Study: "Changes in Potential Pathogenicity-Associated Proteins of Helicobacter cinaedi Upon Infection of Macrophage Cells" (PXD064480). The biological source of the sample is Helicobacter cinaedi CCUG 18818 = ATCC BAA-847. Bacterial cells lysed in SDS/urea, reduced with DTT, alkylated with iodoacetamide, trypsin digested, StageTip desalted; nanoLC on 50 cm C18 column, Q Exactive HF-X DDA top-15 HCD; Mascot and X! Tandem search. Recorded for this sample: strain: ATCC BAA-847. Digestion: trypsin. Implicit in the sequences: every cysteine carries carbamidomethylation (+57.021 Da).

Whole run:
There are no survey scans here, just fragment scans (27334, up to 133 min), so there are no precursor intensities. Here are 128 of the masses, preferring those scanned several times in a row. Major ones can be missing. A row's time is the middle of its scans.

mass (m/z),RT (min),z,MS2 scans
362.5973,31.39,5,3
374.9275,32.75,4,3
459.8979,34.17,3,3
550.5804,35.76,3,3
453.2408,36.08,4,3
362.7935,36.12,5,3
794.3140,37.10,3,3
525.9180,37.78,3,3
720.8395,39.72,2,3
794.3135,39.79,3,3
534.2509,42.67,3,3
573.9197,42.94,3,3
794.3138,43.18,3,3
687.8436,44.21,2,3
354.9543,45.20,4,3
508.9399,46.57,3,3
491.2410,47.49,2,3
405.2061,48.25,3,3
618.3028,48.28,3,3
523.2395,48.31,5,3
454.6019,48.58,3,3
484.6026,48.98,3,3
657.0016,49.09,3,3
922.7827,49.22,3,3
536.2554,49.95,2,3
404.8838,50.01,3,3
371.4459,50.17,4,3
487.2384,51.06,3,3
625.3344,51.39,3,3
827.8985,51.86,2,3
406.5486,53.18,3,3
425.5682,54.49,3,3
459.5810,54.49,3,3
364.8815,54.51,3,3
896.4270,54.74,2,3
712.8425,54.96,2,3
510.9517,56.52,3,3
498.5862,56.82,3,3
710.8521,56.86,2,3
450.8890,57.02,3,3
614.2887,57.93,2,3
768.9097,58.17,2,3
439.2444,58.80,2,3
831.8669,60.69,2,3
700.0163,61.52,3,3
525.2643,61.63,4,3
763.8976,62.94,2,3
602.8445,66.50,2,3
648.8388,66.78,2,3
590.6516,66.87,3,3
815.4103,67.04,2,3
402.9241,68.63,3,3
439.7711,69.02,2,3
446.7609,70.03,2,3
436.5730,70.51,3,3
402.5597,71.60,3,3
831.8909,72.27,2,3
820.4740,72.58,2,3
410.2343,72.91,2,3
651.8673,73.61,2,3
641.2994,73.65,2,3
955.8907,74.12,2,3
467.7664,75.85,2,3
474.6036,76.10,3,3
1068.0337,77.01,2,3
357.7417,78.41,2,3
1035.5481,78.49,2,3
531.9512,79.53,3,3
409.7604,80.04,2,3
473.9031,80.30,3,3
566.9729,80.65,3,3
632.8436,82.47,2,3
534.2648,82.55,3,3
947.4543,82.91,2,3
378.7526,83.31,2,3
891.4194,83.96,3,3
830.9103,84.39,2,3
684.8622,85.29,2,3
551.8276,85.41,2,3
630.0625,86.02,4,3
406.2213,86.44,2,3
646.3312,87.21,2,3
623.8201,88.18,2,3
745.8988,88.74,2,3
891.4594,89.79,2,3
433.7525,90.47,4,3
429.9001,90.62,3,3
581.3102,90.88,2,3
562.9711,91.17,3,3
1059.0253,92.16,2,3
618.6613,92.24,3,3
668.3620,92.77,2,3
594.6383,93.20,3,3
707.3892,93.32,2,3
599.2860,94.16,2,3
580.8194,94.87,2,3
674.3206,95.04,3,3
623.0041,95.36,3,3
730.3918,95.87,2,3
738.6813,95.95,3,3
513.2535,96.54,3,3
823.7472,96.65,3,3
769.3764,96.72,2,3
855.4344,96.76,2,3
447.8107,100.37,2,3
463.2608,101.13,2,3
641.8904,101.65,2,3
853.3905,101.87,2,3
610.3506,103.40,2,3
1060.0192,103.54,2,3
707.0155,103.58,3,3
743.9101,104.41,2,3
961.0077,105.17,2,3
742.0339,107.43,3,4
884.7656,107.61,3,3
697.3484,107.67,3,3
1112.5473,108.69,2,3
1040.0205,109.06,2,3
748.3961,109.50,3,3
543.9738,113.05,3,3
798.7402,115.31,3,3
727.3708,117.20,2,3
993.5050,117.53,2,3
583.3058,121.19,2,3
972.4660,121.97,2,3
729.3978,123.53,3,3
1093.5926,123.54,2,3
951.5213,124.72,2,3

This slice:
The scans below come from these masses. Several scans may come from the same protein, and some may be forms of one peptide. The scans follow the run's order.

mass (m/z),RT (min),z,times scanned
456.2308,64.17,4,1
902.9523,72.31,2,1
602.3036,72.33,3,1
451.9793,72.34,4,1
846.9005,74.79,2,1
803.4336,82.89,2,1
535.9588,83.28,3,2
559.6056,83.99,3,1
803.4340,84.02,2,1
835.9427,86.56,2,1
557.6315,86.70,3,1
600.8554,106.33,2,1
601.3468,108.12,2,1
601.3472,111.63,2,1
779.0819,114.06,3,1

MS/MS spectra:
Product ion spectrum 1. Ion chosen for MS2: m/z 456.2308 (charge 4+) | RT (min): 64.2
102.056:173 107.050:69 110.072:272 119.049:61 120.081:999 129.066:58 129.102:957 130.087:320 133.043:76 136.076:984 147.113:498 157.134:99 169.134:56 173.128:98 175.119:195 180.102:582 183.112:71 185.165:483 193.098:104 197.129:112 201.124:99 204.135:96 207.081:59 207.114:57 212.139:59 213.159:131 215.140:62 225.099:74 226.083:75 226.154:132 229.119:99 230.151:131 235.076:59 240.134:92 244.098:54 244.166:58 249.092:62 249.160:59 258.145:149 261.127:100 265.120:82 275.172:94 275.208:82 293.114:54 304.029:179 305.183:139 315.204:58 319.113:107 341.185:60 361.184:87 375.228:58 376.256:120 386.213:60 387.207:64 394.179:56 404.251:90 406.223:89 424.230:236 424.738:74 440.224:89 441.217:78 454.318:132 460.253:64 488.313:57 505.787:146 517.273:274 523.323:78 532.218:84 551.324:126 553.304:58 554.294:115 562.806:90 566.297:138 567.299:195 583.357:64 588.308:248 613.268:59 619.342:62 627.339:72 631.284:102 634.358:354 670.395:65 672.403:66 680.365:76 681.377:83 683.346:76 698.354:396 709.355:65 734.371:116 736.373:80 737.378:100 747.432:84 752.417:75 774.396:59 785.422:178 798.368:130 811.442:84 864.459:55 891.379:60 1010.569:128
Fragment annotation:
102.056: imm E
120.081: imm F
129.102: y1-H2O
130.087: y1-NH3
136.076: imm Y
147.113: y1
197.129: b2-CH4SO
261.127: b2
275.208: y2
341.185: b4-CH4SO
376.256: y3
505.787: y8²⁺
523.323: y4
554.294: y9-NH3²⁺
562.806: y9²⁺
627.339: y10²⁺
670.395: y5
737.378: y12²⁺
785.422: y6
1010.569: y8
Best match: IM[Oxidation]SGYENPKDFFTKK via the M+1 peak
Match confidence: very high, 99%
Other candidates: none
Protein: Phosphoenolpyruvate synthase (ppsA, A0AAI8QG50)

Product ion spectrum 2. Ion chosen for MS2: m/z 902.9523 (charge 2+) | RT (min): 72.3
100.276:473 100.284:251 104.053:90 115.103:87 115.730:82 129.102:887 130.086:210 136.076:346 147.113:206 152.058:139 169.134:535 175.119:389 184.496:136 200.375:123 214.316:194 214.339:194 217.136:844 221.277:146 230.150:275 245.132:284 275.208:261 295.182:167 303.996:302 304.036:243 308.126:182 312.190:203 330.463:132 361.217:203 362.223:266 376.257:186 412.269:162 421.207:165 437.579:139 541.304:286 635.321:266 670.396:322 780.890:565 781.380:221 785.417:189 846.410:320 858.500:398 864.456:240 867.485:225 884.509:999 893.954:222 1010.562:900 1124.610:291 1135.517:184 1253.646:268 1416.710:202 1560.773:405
Fragment annotation:
104.053: imm M
129.102: y1-H2O
130.086: y1-NH3
136.076: imm Y
147.113: y1
217.136: a2
230.150: TK internal
245.132: b2
275.208: y2
308.126: SGY internal
376.257: y3
635.321: PKDFF internal
670.396: y5
780.890: y13²⁺
785.417: y6
846.410: y14²⁺
893.954: precursor-H2O²⁺
1010.562: y8
1124.610: y9
1135.517: b10
1253.646: y10
1416.710: y11
1560.773: y13
Best match: IMSGYENPKDFFTKK
Match confidence: very high, 99%
Other candidates: none
Protein: Phosphoenolpyruvate synthase (ppsA, A0AAI8QG50)

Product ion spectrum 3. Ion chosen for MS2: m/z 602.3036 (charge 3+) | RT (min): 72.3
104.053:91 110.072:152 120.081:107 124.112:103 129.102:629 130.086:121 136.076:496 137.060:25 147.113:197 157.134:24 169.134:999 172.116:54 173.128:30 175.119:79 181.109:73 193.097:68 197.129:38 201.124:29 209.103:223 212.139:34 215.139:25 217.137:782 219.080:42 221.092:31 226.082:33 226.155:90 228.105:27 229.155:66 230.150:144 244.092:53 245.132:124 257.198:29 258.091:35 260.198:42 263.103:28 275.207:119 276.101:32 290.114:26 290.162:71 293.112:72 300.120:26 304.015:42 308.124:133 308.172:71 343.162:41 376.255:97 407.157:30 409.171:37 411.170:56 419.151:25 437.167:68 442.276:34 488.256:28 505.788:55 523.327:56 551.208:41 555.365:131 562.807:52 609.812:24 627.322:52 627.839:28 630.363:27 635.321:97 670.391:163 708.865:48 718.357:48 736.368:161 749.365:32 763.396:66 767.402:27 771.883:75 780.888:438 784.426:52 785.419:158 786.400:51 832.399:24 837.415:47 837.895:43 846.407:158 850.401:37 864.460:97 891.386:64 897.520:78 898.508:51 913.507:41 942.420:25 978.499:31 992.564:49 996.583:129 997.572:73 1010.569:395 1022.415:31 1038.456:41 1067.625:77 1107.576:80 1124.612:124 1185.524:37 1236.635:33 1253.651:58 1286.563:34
Same neutral mass as scan 2, in a different charge state and at about the same time. Shared peaks include scan 2's y3, y5, y6, y8, y9, y10, y13²⁺ and y14²⁺.
Fragment annotation:
104.053: imm M
120.081: imm F
129.102: y1-H2O
130.086: y1-NH3
136.076: imm Y
147.113: y1
193.097: GY-CO internal
212.139: TK-H2O internal
217.137: a2
219.080: MS internal
221.092: GY internal
226.082: EN-H2O internal
226.155: PK internal
230.150: TK internal
244.092: EN internal
245.132: b2
257.198: y2-H2O
258.091: MSG-H2O internal
263.103: DF internal
275.207: y2
276.101: MSG internal
290.114: SGY-H2O internal
293.112: YE internal
308.124: SGY internal
376.255: y3
407.157: YEN internal
437.167: SGYE internal
505.788: y8²⁺
523.327: y4
562.807: y9²⁺
627.322: y10²⁺
635.321: PKDFF internal
670.391: y5
708.865: y11²⁺
736.368: PKDFFT internal
767.402: y6-H2O
771.883: y13-H2O²⁺
780.888: y13²⁺
785.419: y6
837.895: y14-NH3²⁺
846.407: y14²⁺
913.507: y7
992.564: y8-H2O
1010.569: y8
1107.576: y9-NH3
1124.612: y9
1236.635: y10-NH3
1253.651: y10
Best match: IMSGYENPKDFFTKK
Match confidence: very high, 99%
Other candidates: none
Protein: Phosphoenolpyruvate synthase (ppsA, A0AAI8QG50)

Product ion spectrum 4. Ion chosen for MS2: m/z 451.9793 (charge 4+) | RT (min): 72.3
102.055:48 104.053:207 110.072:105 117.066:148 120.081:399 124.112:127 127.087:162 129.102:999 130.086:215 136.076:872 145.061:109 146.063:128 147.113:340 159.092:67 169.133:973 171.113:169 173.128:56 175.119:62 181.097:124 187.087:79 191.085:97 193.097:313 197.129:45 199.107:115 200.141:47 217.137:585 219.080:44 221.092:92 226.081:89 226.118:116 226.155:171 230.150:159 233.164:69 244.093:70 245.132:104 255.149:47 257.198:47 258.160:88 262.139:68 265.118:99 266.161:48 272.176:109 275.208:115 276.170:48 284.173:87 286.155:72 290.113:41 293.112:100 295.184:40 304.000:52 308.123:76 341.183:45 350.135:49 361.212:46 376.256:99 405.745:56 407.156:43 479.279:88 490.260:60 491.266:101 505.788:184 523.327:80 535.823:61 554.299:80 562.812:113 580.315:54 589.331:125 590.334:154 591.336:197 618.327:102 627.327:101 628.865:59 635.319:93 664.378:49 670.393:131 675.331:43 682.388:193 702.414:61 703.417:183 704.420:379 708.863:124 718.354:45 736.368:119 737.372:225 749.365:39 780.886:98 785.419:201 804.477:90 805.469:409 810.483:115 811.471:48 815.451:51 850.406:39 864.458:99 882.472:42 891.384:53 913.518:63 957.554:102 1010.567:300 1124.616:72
Same neutral mass as scan 3, at another charge and at about the same time. Shared peaks include scan 3's y7, y8, y8²⁺, y9, y9²⁺, y10²⁺, y11²⁺ and y13²⁺.
Fragment annotation:
102.055: imm E
104.053: imm M
120.081: imm F
129.102: y1-H2O
130.086: y1-NH3
136.076: imm Y
147.113: y1
217.137: a2
245.132: b2
257.198: y2-H2O
275.208: y2
290.113: SGY-H2O internal
308.123: SGY internal
341.183: PKD internal
350.135: GYE internal
376.256: y3
407.156: YEN internal
505.788: y8²⁺
523.327: y4
554.299: y9-NH3²⁺
562.812: y9²⁺
618.327: y10-H2O²⁺
627.327: y10²⁺
635.319: PKDFF internal
670.393: y5
708.863: y11²⁺
736.368: PKDFFT internal
737.372: y12²⁺
780.886: y13²⁺
785.419: y6
913.518: y7
1010.567: y8
1124.616: y9
Best match: IMSGYENPKDFFTKK
Match confidence: very high, 99%
Other candidates: none
Protein: Phosphoenolpyruvate synthase (ppsA, A0AAI8QG50)

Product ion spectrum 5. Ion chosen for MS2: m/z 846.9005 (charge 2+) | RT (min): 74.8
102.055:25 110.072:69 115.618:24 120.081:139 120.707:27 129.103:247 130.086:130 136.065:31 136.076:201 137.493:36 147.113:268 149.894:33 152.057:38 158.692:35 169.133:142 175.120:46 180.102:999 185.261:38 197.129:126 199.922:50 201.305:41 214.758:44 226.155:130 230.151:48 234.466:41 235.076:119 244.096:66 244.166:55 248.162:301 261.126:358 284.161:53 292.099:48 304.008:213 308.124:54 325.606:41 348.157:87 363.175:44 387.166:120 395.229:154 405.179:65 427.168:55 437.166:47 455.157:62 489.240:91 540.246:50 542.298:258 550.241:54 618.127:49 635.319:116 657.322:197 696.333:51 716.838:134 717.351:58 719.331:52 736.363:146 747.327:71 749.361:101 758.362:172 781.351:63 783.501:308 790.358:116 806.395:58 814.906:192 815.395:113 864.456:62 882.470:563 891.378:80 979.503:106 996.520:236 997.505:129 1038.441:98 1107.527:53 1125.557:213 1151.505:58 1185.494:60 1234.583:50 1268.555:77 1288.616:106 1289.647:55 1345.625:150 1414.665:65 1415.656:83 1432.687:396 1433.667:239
Fragment annotation:
102.055: imm E
120.081: imm F
129.103: y1-H2O
130.086: y1-NH3
136.076: imm Y
147.113: y1
197.129: b2-CH4SO
226.155: PK internal
230.151: y2-H2O
235.076: M[Oxidation]S internal
248.162: y2
261.126: b2
284.161: b3-CH4SO
308.124: SGY internal
348.157: b3
387.166: b4-H2O
395.229: y3
405.179: b4
437.166: SGYE internal
455.157: M[Oxidation]SGY internal
542.298: y4
550.241: b5-H2O
635.319: PKDFF internal
657.322: y5
716.838: y12²⁺
736.363: PKDFFT internal
747.327: b7-CH4SO
758.362: y13-CH4SO²⁺
781.351: y13-H2O²⁺
790.358: y13²⁺
814.906: precursor-CH4SO²⁺
864.456: y7-H2O
882.470: y7
979.503: y8-NH3
996.520: y8
1107.527: y9-H2O
1125.557: y9
1151.505: b10
1288.616: y10
1345.625: y11
1414.665: y12-H2O
1415.656: y12-NH3
1432.687: y12
Best match: IM[Oxidation]SGYENPKDFFTK
Match confidence: very high, 99%
Other candidates: none
Protein: Phosphoenolpyruvate synthase (ppsA, A0AAI8QG50)

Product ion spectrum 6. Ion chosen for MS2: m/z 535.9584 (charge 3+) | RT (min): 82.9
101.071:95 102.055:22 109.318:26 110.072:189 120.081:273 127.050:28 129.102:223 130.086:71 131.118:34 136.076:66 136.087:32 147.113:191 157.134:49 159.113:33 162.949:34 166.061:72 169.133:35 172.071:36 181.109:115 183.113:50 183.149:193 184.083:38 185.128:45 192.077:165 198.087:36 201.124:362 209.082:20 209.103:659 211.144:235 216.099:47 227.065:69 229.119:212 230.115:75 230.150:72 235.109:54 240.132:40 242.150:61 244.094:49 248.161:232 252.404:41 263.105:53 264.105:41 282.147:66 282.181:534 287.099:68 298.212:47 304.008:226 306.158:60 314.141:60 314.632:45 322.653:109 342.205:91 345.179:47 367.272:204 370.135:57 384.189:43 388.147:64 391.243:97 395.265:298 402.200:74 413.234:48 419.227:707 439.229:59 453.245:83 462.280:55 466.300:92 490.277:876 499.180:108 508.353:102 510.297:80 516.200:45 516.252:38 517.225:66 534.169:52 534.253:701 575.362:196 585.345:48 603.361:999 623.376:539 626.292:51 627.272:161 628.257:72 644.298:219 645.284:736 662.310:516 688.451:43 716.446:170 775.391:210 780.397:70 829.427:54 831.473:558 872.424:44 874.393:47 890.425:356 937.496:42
Fragment annotation:
101.071: imm Q
110.072: imm H
129.102: y1-H2O
130.086: y1-NH3
147.113: y1
157.134: LA-CO internal
172.071: GN internal
181.109: a2
183.149: PL-CO internal
185.128: LA internal
198.087: NT-H2O internal
201.124: LD-CO internal
209.103: b2
211.144: PL internal
216.099: NT internal
229.119: LD internal
230.150: y2-H2O
242.150: IQ internal
244.094: QN[Deamidated] internal
248.161: y2
282.181: PLA internal
287.099: N[Deamidated]GN internal
298.212: LAL internal
306.158: b3
322.653: y6-H2O²⁺
342.205: LLD internal
345.179: y3-NH3
388.147: N[Deamidated]GNT internal
395.265: PLAL internal
402.200: y4-NH3
419.227: y4
462.280: a5
490.277: b5
508.353: PLALL internal
517.225: y5-NH3
534.253: y5
603.361: b6
623.376: PLALLD internal
644.298: y6-H2O
645.284: y6-NH3
662.310: y6
688.451: a7
716.446: b7
775.391: y7
831.473: b8
890.425: y8
Best match: AHPLALLDIQN[Deamidated]GNTK
Match confidence: very high, 98%
Other candidates: none
Protein: Phosphoenolpyruvate synthase (ppsA, A0AAI8QG50)

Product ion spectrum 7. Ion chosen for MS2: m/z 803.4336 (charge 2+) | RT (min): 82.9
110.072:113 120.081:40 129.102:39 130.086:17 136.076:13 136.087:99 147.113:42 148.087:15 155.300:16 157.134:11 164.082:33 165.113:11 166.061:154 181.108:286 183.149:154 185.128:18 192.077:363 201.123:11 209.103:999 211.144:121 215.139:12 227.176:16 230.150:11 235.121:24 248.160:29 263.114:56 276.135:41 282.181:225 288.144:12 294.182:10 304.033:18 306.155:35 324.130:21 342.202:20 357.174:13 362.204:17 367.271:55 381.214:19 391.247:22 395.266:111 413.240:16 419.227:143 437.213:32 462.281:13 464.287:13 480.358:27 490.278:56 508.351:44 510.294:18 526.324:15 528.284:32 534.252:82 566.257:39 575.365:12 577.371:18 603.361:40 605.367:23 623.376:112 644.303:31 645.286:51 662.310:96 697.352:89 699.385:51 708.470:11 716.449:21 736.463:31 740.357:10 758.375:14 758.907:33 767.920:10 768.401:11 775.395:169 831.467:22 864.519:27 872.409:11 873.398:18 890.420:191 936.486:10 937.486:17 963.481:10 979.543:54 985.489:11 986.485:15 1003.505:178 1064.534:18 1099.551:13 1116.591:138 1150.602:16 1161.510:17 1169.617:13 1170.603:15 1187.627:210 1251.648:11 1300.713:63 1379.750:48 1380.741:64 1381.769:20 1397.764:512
Same neutral mass as scan 6, in a different charge state and at about the same time. Recurring here: that scan's b8, y1, y2, y4, y5, y6, y7 and y8.
Fragment annotation:
110.072: imm H
129.102: y1-H2O
130.086: y1-NH3
147.113: y1
157.134: LA-CO internal
181.108: a2
183.149: PL-CO internal
185.128: LA internal
209.103: b2
211.144: PL internal
227.176: LL internal
230.150: y2-H2O
235.121: HP internal
248.160: y2
282.181: PLA internal
288.144: b3-H2O
306.155: b3
342.202: LLD internal
357.174: DIQ internal
362.204: y3
395.266: PLAL internal
413.240: ALLD internal
419.227: y4
462.281: a5
490.278: b5
508.351: PLALL internal
534.252: y5
575.365: a6
603.361: b6
623.376: PLALLD internal
644.303: y6-H2O
645.286: y6-NH3
662.310: y6
699.385: y13²⁺
716.449: b7
758.375: y7-NH3
758.907: y14-H2O²⁺
767.920: y14²⁺
775.395: y7
831.467: b8
872.409: y8-H2O
873.398: y8-NH3
890.420: y8
985.489: y9-H2O
986.485: y9-NH3
1003.505: y9
1116.591: y10
1300.713: y12
1379.750: y13-H2O
1380.741: y13-NH3
1397.764: y13
Best match: AHPLALLDIQN[Deamidated]GNTK
Match confidence: very high, 99%
Other candidates: none
Protein: Phosphoenolpyruvate synthase (ppsA, A0AAI8QG50)

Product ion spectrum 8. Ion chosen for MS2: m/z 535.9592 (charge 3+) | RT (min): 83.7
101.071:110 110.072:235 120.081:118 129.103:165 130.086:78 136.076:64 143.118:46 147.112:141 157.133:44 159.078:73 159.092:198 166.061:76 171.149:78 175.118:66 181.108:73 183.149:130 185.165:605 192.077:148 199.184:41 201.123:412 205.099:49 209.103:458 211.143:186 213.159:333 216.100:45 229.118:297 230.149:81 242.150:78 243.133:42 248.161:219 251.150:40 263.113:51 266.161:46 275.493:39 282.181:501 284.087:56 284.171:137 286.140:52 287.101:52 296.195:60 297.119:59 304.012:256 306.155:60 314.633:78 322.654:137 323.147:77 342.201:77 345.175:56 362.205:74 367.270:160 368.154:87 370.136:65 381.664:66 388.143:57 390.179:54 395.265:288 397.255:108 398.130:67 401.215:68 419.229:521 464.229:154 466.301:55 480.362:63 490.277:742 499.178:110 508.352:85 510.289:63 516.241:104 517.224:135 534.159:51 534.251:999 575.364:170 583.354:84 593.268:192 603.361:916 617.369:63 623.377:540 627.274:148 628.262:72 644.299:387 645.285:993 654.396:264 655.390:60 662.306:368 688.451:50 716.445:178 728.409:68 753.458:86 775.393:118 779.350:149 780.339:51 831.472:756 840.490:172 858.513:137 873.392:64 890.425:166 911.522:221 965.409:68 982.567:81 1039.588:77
The same precursor as scan 6. The peaks in common include that scan's b8, y1, y2, y4, y5, y6, y7 and y8.
Fragment annotation:
101.071: imm Q
110.072: imm H
129.103: y1-H2O
130.086: y1-NH3
147.112: y1
181.108: a2
183.149: PL-CO internal
201.123: LD-CO internal
209.103: b2
211.143: PL internal
216.100: NT internal
229.118: LD internal
230.149: y2-H2O
242.150: IQ internal
248.161: y2
282.181: PLA internal
287.101: N[Deamidated]GN internal
306.155: b3
322.654: y6-H2O²⁺
323.147: y6-NH3²⁺
342.201: LLD internal
345.175: y3-NH3
362.205: y3
388.143: N[Deamidated]GNT internal
395.265: PLAL internal
401.215: y4-H2O
419.229: y4
490.277: b5
508.352: PLALL internal
516.241: y5-H2O
517.224: y5-NH3
534.251: y5
575.364: a6
603.361: b6
623.377: PLALLD internal
644.299: y6-H2O
645.285: y6-NH3
662.306: y6
688.451: a7
716.445: b7
775.393: y7
831.472: b8
873.392: y8-NH3
890.425: y8
Best match: AHPLALLDIQN[Deamidated]GNTK
Match confidence: very high, 99%
Other candidates: none
Protein: Phosphoenolpyruvate synthase (ppsA, A0AAI8QG50)

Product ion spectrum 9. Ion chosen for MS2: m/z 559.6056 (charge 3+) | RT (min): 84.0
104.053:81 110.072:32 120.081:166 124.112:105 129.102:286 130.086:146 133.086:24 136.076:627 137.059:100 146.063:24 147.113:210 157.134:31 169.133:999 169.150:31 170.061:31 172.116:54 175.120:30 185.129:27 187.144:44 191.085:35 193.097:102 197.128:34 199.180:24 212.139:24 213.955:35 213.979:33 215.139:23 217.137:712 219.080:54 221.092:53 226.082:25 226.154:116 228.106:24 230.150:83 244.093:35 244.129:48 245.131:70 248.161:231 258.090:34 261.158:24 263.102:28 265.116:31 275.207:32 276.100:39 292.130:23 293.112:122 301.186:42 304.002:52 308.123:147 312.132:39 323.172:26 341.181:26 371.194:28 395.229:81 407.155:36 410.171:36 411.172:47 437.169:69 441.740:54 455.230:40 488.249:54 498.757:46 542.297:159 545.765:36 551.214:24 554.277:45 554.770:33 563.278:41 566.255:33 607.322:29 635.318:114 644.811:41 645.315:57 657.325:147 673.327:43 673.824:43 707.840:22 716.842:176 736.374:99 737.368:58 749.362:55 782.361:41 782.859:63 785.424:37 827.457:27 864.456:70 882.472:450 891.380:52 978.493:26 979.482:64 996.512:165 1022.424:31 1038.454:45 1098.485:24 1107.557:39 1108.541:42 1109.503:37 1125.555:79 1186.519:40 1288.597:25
Relative to scan 5, this peptide measures about 15.99 Da lighter. Shared peaks include scan 5's y2, y3, y4, y5, y7, y8, y9 and y12²⁺. Moved by the same mass, divided by the ion's charge: scan 5's b2 to 245.131, y13²⁺ to 782.361.
Fragment annotation:
104.053: imm M
120.081: imm F
129.102: y1-H2O
130.086: y1-NH3
136.076: imm Y
147.113: y1
191.085: MS-CO internal
193.097: GY-CO internal
217.137: a2
219.080: MS internal
221.092: GY internal
226.082: EN-H2O internal
226.154: PK internal
230.150: y2-H2O
244.093: EN internal
244.129: KD internal
245.131: b2
248.161: y2
258.090: MSG-H2O internal
263.102: DF internal
265.116: YE-CO internal
276.100: MSG internal
293.112: YE internal
308.123: SGY internal
341.181: PKD internal
395.229: y3
407.155: YEN internal
410.171: DFF internal
437.169: SGYE internal
441.740: y7²⁺
488.249: PKDF internal
498.757: y8²⁺
542.297: y4
554.277: y9-H2O²⁺
554.770: y9-NH3²⁺
563.278: y9²⁺
635.318: PKDFF internal
644.811: y10²⁺
645.315: y10²⁺+i
657.325: y5
673.327: y11²⁺
673.824: y11²⁺+i
707.840: y12-H2O²⁺
716.842: y12²⁺
782.361: y13²⁺
782.859: y13²⁺+i
785.424: y6
864.456: y7-H2O
882.472: y7
978.493: y8-H2O
979.482: y8-NH3
996.512: y8
1107.557: y9-H2O
1108.541: y9-NH3
1125.555: y9
Best match: IMSGYENPKDFFTK
Match confidence: very high, 99%
Other candidates: none
Protein: Phosphoenolpyruvate synthase (ppsA, A0AAI8QG50)

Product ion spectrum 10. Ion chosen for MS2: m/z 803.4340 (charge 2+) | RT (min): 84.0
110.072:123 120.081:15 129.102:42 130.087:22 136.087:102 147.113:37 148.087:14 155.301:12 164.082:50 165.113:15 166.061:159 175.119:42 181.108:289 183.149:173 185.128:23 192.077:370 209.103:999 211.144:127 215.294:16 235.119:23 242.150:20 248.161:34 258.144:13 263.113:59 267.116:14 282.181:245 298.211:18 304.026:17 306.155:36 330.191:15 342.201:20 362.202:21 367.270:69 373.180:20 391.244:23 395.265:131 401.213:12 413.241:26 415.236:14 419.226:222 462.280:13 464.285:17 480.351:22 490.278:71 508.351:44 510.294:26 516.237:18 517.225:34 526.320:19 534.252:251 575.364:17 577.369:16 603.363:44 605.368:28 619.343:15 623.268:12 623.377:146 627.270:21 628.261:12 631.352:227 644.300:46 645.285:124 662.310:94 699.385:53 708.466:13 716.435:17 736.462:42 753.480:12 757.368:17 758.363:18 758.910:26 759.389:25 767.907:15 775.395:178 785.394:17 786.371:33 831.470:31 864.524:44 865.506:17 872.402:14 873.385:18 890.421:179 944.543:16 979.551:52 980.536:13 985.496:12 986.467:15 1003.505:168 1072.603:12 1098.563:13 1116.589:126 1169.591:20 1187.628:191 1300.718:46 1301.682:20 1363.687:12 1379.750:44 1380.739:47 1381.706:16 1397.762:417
The same neutral mass as scan 6, in a different charge state. Shared peaks include that scan's b8, y1, y2, y4, y5, y6, y7 and y8.
Fragment annotation:
110.072: imm H
129.102: y1-H2O
130.087: y1-NH3
147.113: y1
181.108: a2
183.149: PL-CO internal
185.128: LA internal
209.103: b2
211.144: PL internal
235.119: HP internal
242.150: IQ internal
248.161: y2
282.181: PLA internal
298.211: LAL internal
306.155: b3
342.201: LLD internal
362.202: y3
395.265: PLAL internal
401.213: y4-H2O
413.241: ALLD internal
419.226: y4
462.280: a5
490.278: b5
508.351: PLALL internal
516.237: y5-H2O
517.225: y5-NH3
534.252: y5
575.364: a6
603.363: b6
623.377: PLALLD internal
644.300: y6-H2O
645.285: y6-NH3
662.310: y6
699.385: y13²⁺
716.435: b7
758.363: y7-NH3
758.910: y14-H2O²⁺
759.389: y14-NH3²⁺
767.907: y14²⁺
775.395: y7
831.470: b8
872.402: y8-H2O
873.385: y8-NH3
890.421: y8
944.543: b9
985.496: y9-H2O
986.467: y9-NH3
1003.505: y9
1072.603: b10
1098.563: y10-H2O
1116.589: y10
1187.628: b11
1300.718: y12
1379.750: y13-H2O
1380.739: y13-NH3
1397.762: y13
Best match: AHPLALLDIQN[Deamidated]GNTK
Match confidence: very high, 99%
Other candidates: none
Protein: Phosphoenolpyruvate synthase (ppsA, A0AAI8QG50)

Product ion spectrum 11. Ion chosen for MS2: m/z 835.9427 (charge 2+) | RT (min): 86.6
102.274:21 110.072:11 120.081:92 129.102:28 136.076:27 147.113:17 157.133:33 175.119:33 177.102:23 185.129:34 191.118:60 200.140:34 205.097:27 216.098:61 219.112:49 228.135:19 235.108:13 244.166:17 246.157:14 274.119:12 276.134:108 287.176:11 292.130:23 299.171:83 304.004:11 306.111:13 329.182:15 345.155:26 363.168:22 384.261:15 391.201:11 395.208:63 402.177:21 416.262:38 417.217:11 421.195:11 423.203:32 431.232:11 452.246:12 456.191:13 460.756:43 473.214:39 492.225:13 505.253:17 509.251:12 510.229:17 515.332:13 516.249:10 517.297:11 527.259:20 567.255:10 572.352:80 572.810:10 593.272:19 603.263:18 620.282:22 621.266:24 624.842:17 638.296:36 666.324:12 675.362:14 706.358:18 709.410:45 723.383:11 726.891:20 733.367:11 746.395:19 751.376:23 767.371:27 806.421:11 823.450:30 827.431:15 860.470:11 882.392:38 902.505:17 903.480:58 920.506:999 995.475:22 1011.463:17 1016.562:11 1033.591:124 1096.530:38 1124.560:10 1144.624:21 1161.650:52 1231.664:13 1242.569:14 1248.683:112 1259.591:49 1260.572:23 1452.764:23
Fragment annotation:
110.072: imm H
120.081: imm F
157.133: LA-CO internal
175.119: y1
177.102: FG-CO internal
185.129: LA internal
191.118: a2
205.097: FG internal
216.098: SQ internal
219.112: b2
235.108: FS internal
246.157: y2
274.119: GFS-H2O internal
276.134: b3
292.130: GFS internal
329.182: SQI internal
345.155: FSQ-H2O internal
363.168: FSQ internal
395.208: a4
416.262: y4
423.203: b4
452.246: y9-NH3²⁺
460.756: y9²⁺
492.225: b5-H2O
505.253: PNHGV internal
510.229: b5
515.332: y5
517.297: y10²⁺
572.352: y6
572.810: y11-NH3²⁺
620.282: b6-H2O
621.266: b6-NH3
624.842: y12²⁺
638.296: b6
709.410: y7
723.383: a7
726.891: y14²⁺
733.367: b7-H2O
751.376: b7
806.421: y8-NH3
823.450: y8
827.431: precursor-NH3²⁺
903.480: y9-NH3
920.506: y9
1016.562: y10-NH3
1033.591: y10
1144.624: y11-NH3
1161.650: y11
1231.664: y12-NH3
1248.683: y12
1452.764: y14
Best match: AFGFSQIPNHGVGLAR
Match confidence: very high, 99%
Other candidates: none
Protein: Phosphoenolpyruvate synthase (ppsA, A0AAI8QG50)

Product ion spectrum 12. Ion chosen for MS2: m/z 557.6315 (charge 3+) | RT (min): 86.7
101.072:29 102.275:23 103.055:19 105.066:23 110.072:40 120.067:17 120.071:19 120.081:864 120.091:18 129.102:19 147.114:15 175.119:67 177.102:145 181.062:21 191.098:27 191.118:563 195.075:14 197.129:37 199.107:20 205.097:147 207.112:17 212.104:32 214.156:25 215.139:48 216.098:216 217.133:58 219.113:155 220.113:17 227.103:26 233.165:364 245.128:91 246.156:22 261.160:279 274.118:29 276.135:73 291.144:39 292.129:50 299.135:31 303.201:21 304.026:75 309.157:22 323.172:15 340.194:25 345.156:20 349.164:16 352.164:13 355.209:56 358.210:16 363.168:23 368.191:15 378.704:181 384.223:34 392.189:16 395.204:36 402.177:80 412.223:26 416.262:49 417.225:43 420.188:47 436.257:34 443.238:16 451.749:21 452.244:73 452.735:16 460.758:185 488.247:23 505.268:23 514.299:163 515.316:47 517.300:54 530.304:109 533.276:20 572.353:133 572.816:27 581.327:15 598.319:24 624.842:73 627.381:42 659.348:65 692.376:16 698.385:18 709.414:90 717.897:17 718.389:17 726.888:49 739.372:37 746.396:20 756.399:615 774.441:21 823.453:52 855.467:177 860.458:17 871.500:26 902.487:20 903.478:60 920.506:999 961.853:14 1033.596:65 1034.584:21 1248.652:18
Same neutral mass as scan 11, in a different charge state and at about the same time. Shared peaks include that scan's y7, y8, y9, y9²⁺, y10, y10²⁺, y12²⁺ and y14²⁺.
Fragment annotation:
101.072: imm Q
110.072: imm H
120.081: imm F
175.119: y1
177.102: FG-CO internal
191.118: a2
205.097: FG internal
212.104: PN internal
216.098: SQ internal
219.113: b2
246.156: y2
274.118: GFS-H2O internal
276.135: b3
292.129: GFS internal
345.156: FSQ-H2O internal
349.164: PNH internal
352.164: FGF internal
355.209: y7²⁺
363.168: FSQ internal
416.262: y4
420.188: GFSQ internal
452.244: y9-NH3²⁺
460.758: y9²⁺
517.300: y10²⁺
572.353: y6
572.816: y11-NH3²⁺
581.327: y11²⁺
624.842: y12²⁺
692.376: y7-NH3
698.385: y13²⁺
709.414: y7
726.888: y14²⁺
823.453: y8
903.478: y9-NH3
920.506: y9
1033.596: y10
Best match: AFGFSQIPNHGVGLAR
Match confidence: very high, 99%
Other candidates: none
Protein: Phosphoenolpyruvate synthase (ppsA, A0AAI8QG50)
Further peaks fit a co-eluting peptide: FIVPELQNR, 2+, precursor 558.32. Ions: b2 261.160, y3 417.225, y4 530.304, y5 659.348, y6 756.399, y7 855.467

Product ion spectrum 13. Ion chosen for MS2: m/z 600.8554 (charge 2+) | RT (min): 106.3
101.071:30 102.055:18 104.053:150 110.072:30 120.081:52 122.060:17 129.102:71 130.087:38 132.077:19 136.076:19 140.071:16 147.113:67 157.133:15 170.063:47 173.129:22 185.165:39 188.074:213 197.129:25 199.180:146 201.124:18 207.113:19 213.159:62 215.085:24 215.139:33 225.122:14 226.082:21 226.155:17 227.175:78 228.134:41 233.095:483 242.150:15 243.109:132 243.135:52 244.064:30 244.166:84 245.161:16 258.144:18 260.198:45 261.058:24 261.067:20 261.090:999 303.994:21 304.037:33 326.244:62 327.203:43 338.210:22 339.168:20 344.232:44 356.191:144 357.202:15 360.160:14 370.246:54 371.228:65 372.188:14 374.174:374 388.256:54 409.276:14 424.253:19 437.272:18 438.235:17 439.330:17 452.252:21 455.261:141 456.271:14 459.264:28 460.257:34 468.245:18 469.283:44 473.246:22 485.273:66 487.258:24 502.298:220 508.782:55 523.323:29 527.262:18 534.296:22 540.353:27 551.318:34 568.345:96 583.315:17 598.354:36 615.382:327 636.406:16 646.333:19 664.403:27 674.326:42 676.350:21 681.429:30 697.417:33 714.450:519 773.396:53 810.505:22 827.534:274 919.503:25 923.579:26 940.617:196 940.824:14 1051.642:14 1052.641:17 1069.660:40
Fragment annotation:
101.071: imm Q
102.055: imm E
104.053: imm M
129.102: y1-H2O
130.087: y1-NH3
147.113: y1
185.165: IV-CO internal
199.180: LI-CO internal
213.159: IV internal
215.139: EL-CO internal
225.122: EL-H2O internal
227.175: LI internal
228.134: LN internal
233.095: a2
242.150: QI internal
243.109: NQ internal
243.135: EL internal
260.198: y2
261.090: b2
326.244: LIV internal
327.203: VLN internal
356.191: LNQ internal
370.246: y3-H2O
371.228: y3-NH3
374.174: b3
388.256: y3
439.330: LIVL internal
455.261: VLNQ internal
459.264: a4
485.273: y4-NH3
487.258: b4
502.298: y4
598.354: y5-NH3
615.382: y5
697.417: y6-NH3
714.450: y6
810.505: y7-NH3
827.534: y7
940.617: y8
1051.642: y9-H2O
1052.641: y9-NH3
1069.660: y9
Best match: MELIVLNQIK
Match confidence: very high, 99%
Other candidates: none
Protein: Phosphoenolpyruvate synthase (ppsA, A0AAI8QG50)

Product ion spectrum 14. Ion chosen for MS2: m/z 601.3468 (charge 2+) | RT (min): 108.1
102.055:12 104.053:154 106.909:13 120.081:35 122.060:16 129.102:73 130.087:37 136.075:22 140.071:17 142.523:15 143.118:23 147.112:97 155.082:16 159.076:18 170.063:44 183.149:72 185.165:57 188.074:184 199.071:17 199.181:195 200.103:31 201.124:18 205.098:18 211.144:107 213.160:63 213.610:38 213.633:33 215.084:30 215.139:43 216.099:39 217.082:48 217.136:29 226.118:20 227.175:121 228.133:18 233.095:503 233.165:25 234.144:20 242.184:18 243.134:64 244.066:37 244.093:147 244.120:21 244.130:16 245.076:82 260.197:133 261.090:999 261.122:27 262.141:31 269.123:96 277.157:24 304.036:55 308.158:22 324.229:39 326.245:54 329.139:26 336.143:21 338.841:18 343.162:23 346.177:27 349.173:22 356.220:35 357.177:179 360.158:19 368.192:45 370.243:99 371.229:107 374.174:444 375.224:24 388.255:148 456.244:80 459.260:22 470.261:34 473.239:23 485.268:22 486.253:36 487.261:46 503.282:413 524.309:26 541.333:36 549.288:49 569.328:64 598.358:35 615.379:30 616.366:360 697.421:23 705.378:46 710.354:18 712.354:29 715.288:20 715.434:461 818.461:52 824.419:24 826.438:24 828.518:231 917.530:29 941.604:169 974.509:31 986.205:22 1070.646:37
Compared with scan 13, the neutral mass is about 0.98 Da heavier. The peaks in common include scan 13's b2, b3, b4, y1, y2 and y3. Shifted by that mass: scan 13's y4 to 503.282, y5 to 616.366, y6 to 715.434, y7 to 828.518, y8 to 941.604.
Fragment annotation:
102.055: imm E
104.053: imm M
129.102: y1-H2O
130.087: y1-NH3
147.112: y1
185.165: IV-CO internal
199.181: LI-CO internal
213.160: IV internal
215.139: EL-CO internal
216.099: N[Deamidated]Q-CO internal
227.175: LI internal
233.095: a2
242.184: y2-H2O
243.134: EL internal
244.093: N[Deamidated]Q internal
260.197: y2
261.090: b2
326.245: LIV internal
346.177: a3
356.220: ELI internal
357.177: LN[Deamidated]Q internal
370.243: y3-H2O
371.229: y3-NH3
374.174: b3
388.255: y3
456.244: VLN[Deamidated]Q internal
459.260: a4
470.261: LN[Deamidated]QI internal
485.268: y4-H2O
486.253: y4-NH3
487.261: b4
503.282: y4
616.366: y5
715.434: y6
828.518: y7
941.604: y8
1070.646: y9
Best match: MELIVLN[Deamidated]QIK
Match confidence: very high, 99%
Other candidates: none
Protein: Phosphoenolpyruvate synthase (ppsA, A0AAI8QG50)

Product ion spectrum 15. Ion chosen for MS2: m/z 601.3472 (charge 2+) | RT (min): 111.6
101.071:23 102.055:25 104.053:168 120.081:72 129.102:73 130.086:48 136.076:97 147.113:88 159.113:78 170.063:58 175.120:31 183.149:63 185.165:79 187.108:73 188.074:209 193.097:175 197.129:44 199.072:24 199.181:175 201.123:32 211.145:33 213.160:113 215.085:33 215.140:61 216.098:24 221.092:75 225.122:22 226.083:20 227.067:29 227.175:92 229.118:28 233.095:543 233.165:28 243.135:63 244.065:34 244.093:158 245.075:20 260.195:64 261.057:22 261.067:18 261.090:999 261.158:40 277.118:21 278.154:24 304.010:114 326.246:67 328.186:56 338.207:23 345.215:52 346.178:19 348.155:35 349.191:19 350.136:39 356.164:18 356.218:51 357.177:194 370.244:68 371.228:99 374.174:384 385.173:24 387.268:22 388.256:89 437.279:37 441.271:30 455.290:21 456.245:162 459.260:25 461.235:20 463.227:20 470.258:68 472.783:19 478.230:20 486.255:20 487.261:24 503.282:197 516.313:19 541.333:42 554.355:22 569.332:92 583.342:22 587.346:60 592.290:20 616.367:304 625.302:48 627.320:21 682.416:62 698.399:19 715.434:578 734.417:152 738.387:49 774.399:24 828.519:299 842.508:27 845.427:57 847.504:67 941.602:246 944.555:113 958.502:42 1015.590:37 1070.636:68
The same precursor as scan 14, but 4 min later. Shared peaks include that scan's y2, y3, y4, y5, y6, y7, y8 and y9.
Fragment annotation:
101.071: imm Q
102.055: imm E
104.053: imm M
129.102: y1-H2O
130.086: y1-NH3
147.113: y1
185.165: IV-CO internal
199.181: LI-CO internal
201.123: LN[Deamidated]-CO internal
213.160: IV internal
215.140: EL-CO internal
216.098: N[Deamidated]Q-CO internal
225.122: EL-H2O internal
227.175: LI internal
229.118: LN[Deamidated] internal
233.095: a2
243.135: EL internal
244.093: N[Deamidated]Q internal
260.195: y2
261.090: b2
326.246: LIV internal
328.186: VLN[Deamidated] internal
338.207: ELI-H2O internal
346.178: a3
356.164: b3-H2O
356.218: ELI internal
357.177: LN[Deamidated]Q internal
370.244: y3-H2O
371.228: y3-NH3
374.174: b3
388.256: y3
441.271: IVLN[Deamidated] internal
455.290: ELIV internal
456.245: VLN[Deamidated]Q internal
459.260: a4
470.258: LN[Deamidated]QI internal
486.255: y4-NH3
487.261: b4
503.282: y4
616.367: y5
715.434: y6
828.519: y7
941.602: y8
1070.636: y9
Best match: MELIVLN[Deamidated]QIK
Match confidence: very high, 99%
Other candidates: none
Protein: Phosphoenolpyruvate synthase (ppsA, A0AAI8QG50)

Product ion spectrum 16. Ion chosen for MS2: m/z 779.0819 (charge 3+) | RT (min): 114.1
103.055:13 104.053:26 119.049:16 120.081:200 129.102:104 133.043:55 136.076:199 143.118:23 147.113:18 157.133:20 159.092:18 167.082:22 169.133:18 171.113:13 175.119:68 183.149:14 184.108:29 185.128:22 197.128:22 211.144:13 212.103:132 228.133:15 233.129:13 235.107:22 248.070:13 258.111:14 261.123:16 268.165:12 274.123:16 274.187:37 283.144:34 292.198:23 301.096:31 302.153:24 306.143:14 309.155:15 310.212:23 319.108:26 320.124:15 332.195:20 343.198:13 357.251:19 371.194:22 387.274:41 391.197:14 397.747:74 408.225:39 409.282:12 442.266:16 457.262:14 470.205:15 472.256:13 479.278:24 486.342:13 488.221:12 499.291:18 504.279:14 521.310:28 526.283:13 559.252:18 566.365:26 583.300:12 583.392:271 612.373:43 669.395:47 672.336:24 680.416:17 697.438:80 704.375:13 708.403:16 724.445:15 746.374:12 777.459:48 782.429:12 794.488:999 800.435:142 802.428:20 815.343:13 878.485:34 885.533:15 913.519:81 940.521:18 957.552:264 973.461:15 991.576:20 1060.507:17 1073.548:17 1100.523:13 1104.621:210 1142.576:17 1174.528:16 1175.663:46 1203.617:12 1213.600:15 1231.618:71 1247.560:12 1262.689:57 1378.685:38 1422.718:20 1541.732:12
Fragment annotation:
104.053: imm M
120.081: imm F
133.043: imm C(cam)
136.076: imm Y
143.118: GI-CO internal
157.133: IA-CO internal
169.133: PV-CO internal
171.113: GI internal
175.119: y1
184.108: PN-CO internal
185.128: IA internal
197.128: PV internal
212.103: PN internal
228.133: GIG internal
233.129: YP-CO internal
248.070: CS internal
258.111: AEG internal
261.123: YP internal
274.123: IC internal
274.187: y2
292.198: y5²⁺
301.096: CSA-H2O internal
302.153: IGM internal
306.143: SAF internal
309.155: PNP internal
310.212: PVI internal
319.108: CSA internal
371.194: IAEG internal
387.274: y3
397.747: y7²⁺
408.225: PNPV internal
409.282: PVIV internal
442.266: b4
457.262: b9²⁺
479.278: y8²⁺
486.342: y4
499.291: b5
521.310: PNPVI internal
566.365: y5-NH3
583.392: y5
612.373: b6
669.395: b7
680.416: y6-NH3
697.438: y6
777.459: y7-NH3
782.429: b8-H2O
794.488: y7
800.435: b8
913.519: b9
940.521: y8-NH3
957.552: y8
1073.548: b10
1104.621: y9
1142.576: b11-H2O
1175.663: y10
1203.617: a12
1213.600: b12-H2O
1231.618: b12
1262.689: y11
1378.685: b13
1422.718: y12
Best match: KIAEGIGMICSAFYPNPVIVR
Match confidence: very high, 99%
Other candidates: none
Protein: Phosphoenolpyruvate synthase (ppsA, A0AAI8QG50)

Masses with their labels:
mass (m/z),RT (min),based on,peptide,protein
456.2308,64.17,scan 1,IM[Oxidation]SGYENPKDFFTKK via the M+1 peak,ppsA
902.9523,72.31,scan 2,IMSGYENPKDFFTKK,ppsA
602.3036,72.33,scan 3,IMSGYENPKDFFTKK,ppsA
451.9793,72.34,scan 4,IMSGYENPKDFFTKK,ppsA
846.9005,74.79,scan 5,IM[Oxidation]SGYENPKDFFTK,ppsA
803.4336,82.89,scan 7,AHPLALLDIQN[Deamidated]GNTK,ppsA
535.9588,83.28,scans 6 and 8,AHPLALLDIQN[Deamidated]GNTK,ppsA
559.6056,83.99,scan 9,IMSGYENPKDFFTK,ppsA
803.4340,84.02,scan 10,AHPLALLDIQN[Deamidated]GNTK,ppsA
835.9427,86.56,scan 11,AFGFSQIPNHGVGLAR,ppsA
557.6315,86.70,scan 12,AFGFSQIPNHGVGLAR,ppsA
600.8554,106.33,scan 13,MELIVLNQIK,ppsA
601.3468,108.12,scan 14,MELIVLN[Deamidated]QIK,ppsA
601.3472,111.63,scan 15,MELIVLN[Deamidated]QIK,ppsA
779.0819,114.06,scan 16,KIAEGIGMICSAFYPNPVIVR,ppsA

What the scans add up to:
- Scans 1, 2, 3, 4, 5, 6, 7, 8, 9, 10, 11, 12, 13, 14, 15 and 16: 6 peptides of Phosphoenolpyruvate synthase (ppsA, A0AAI8QG50). These scans cover residues 506-546 and 557-591 of its 809 residues.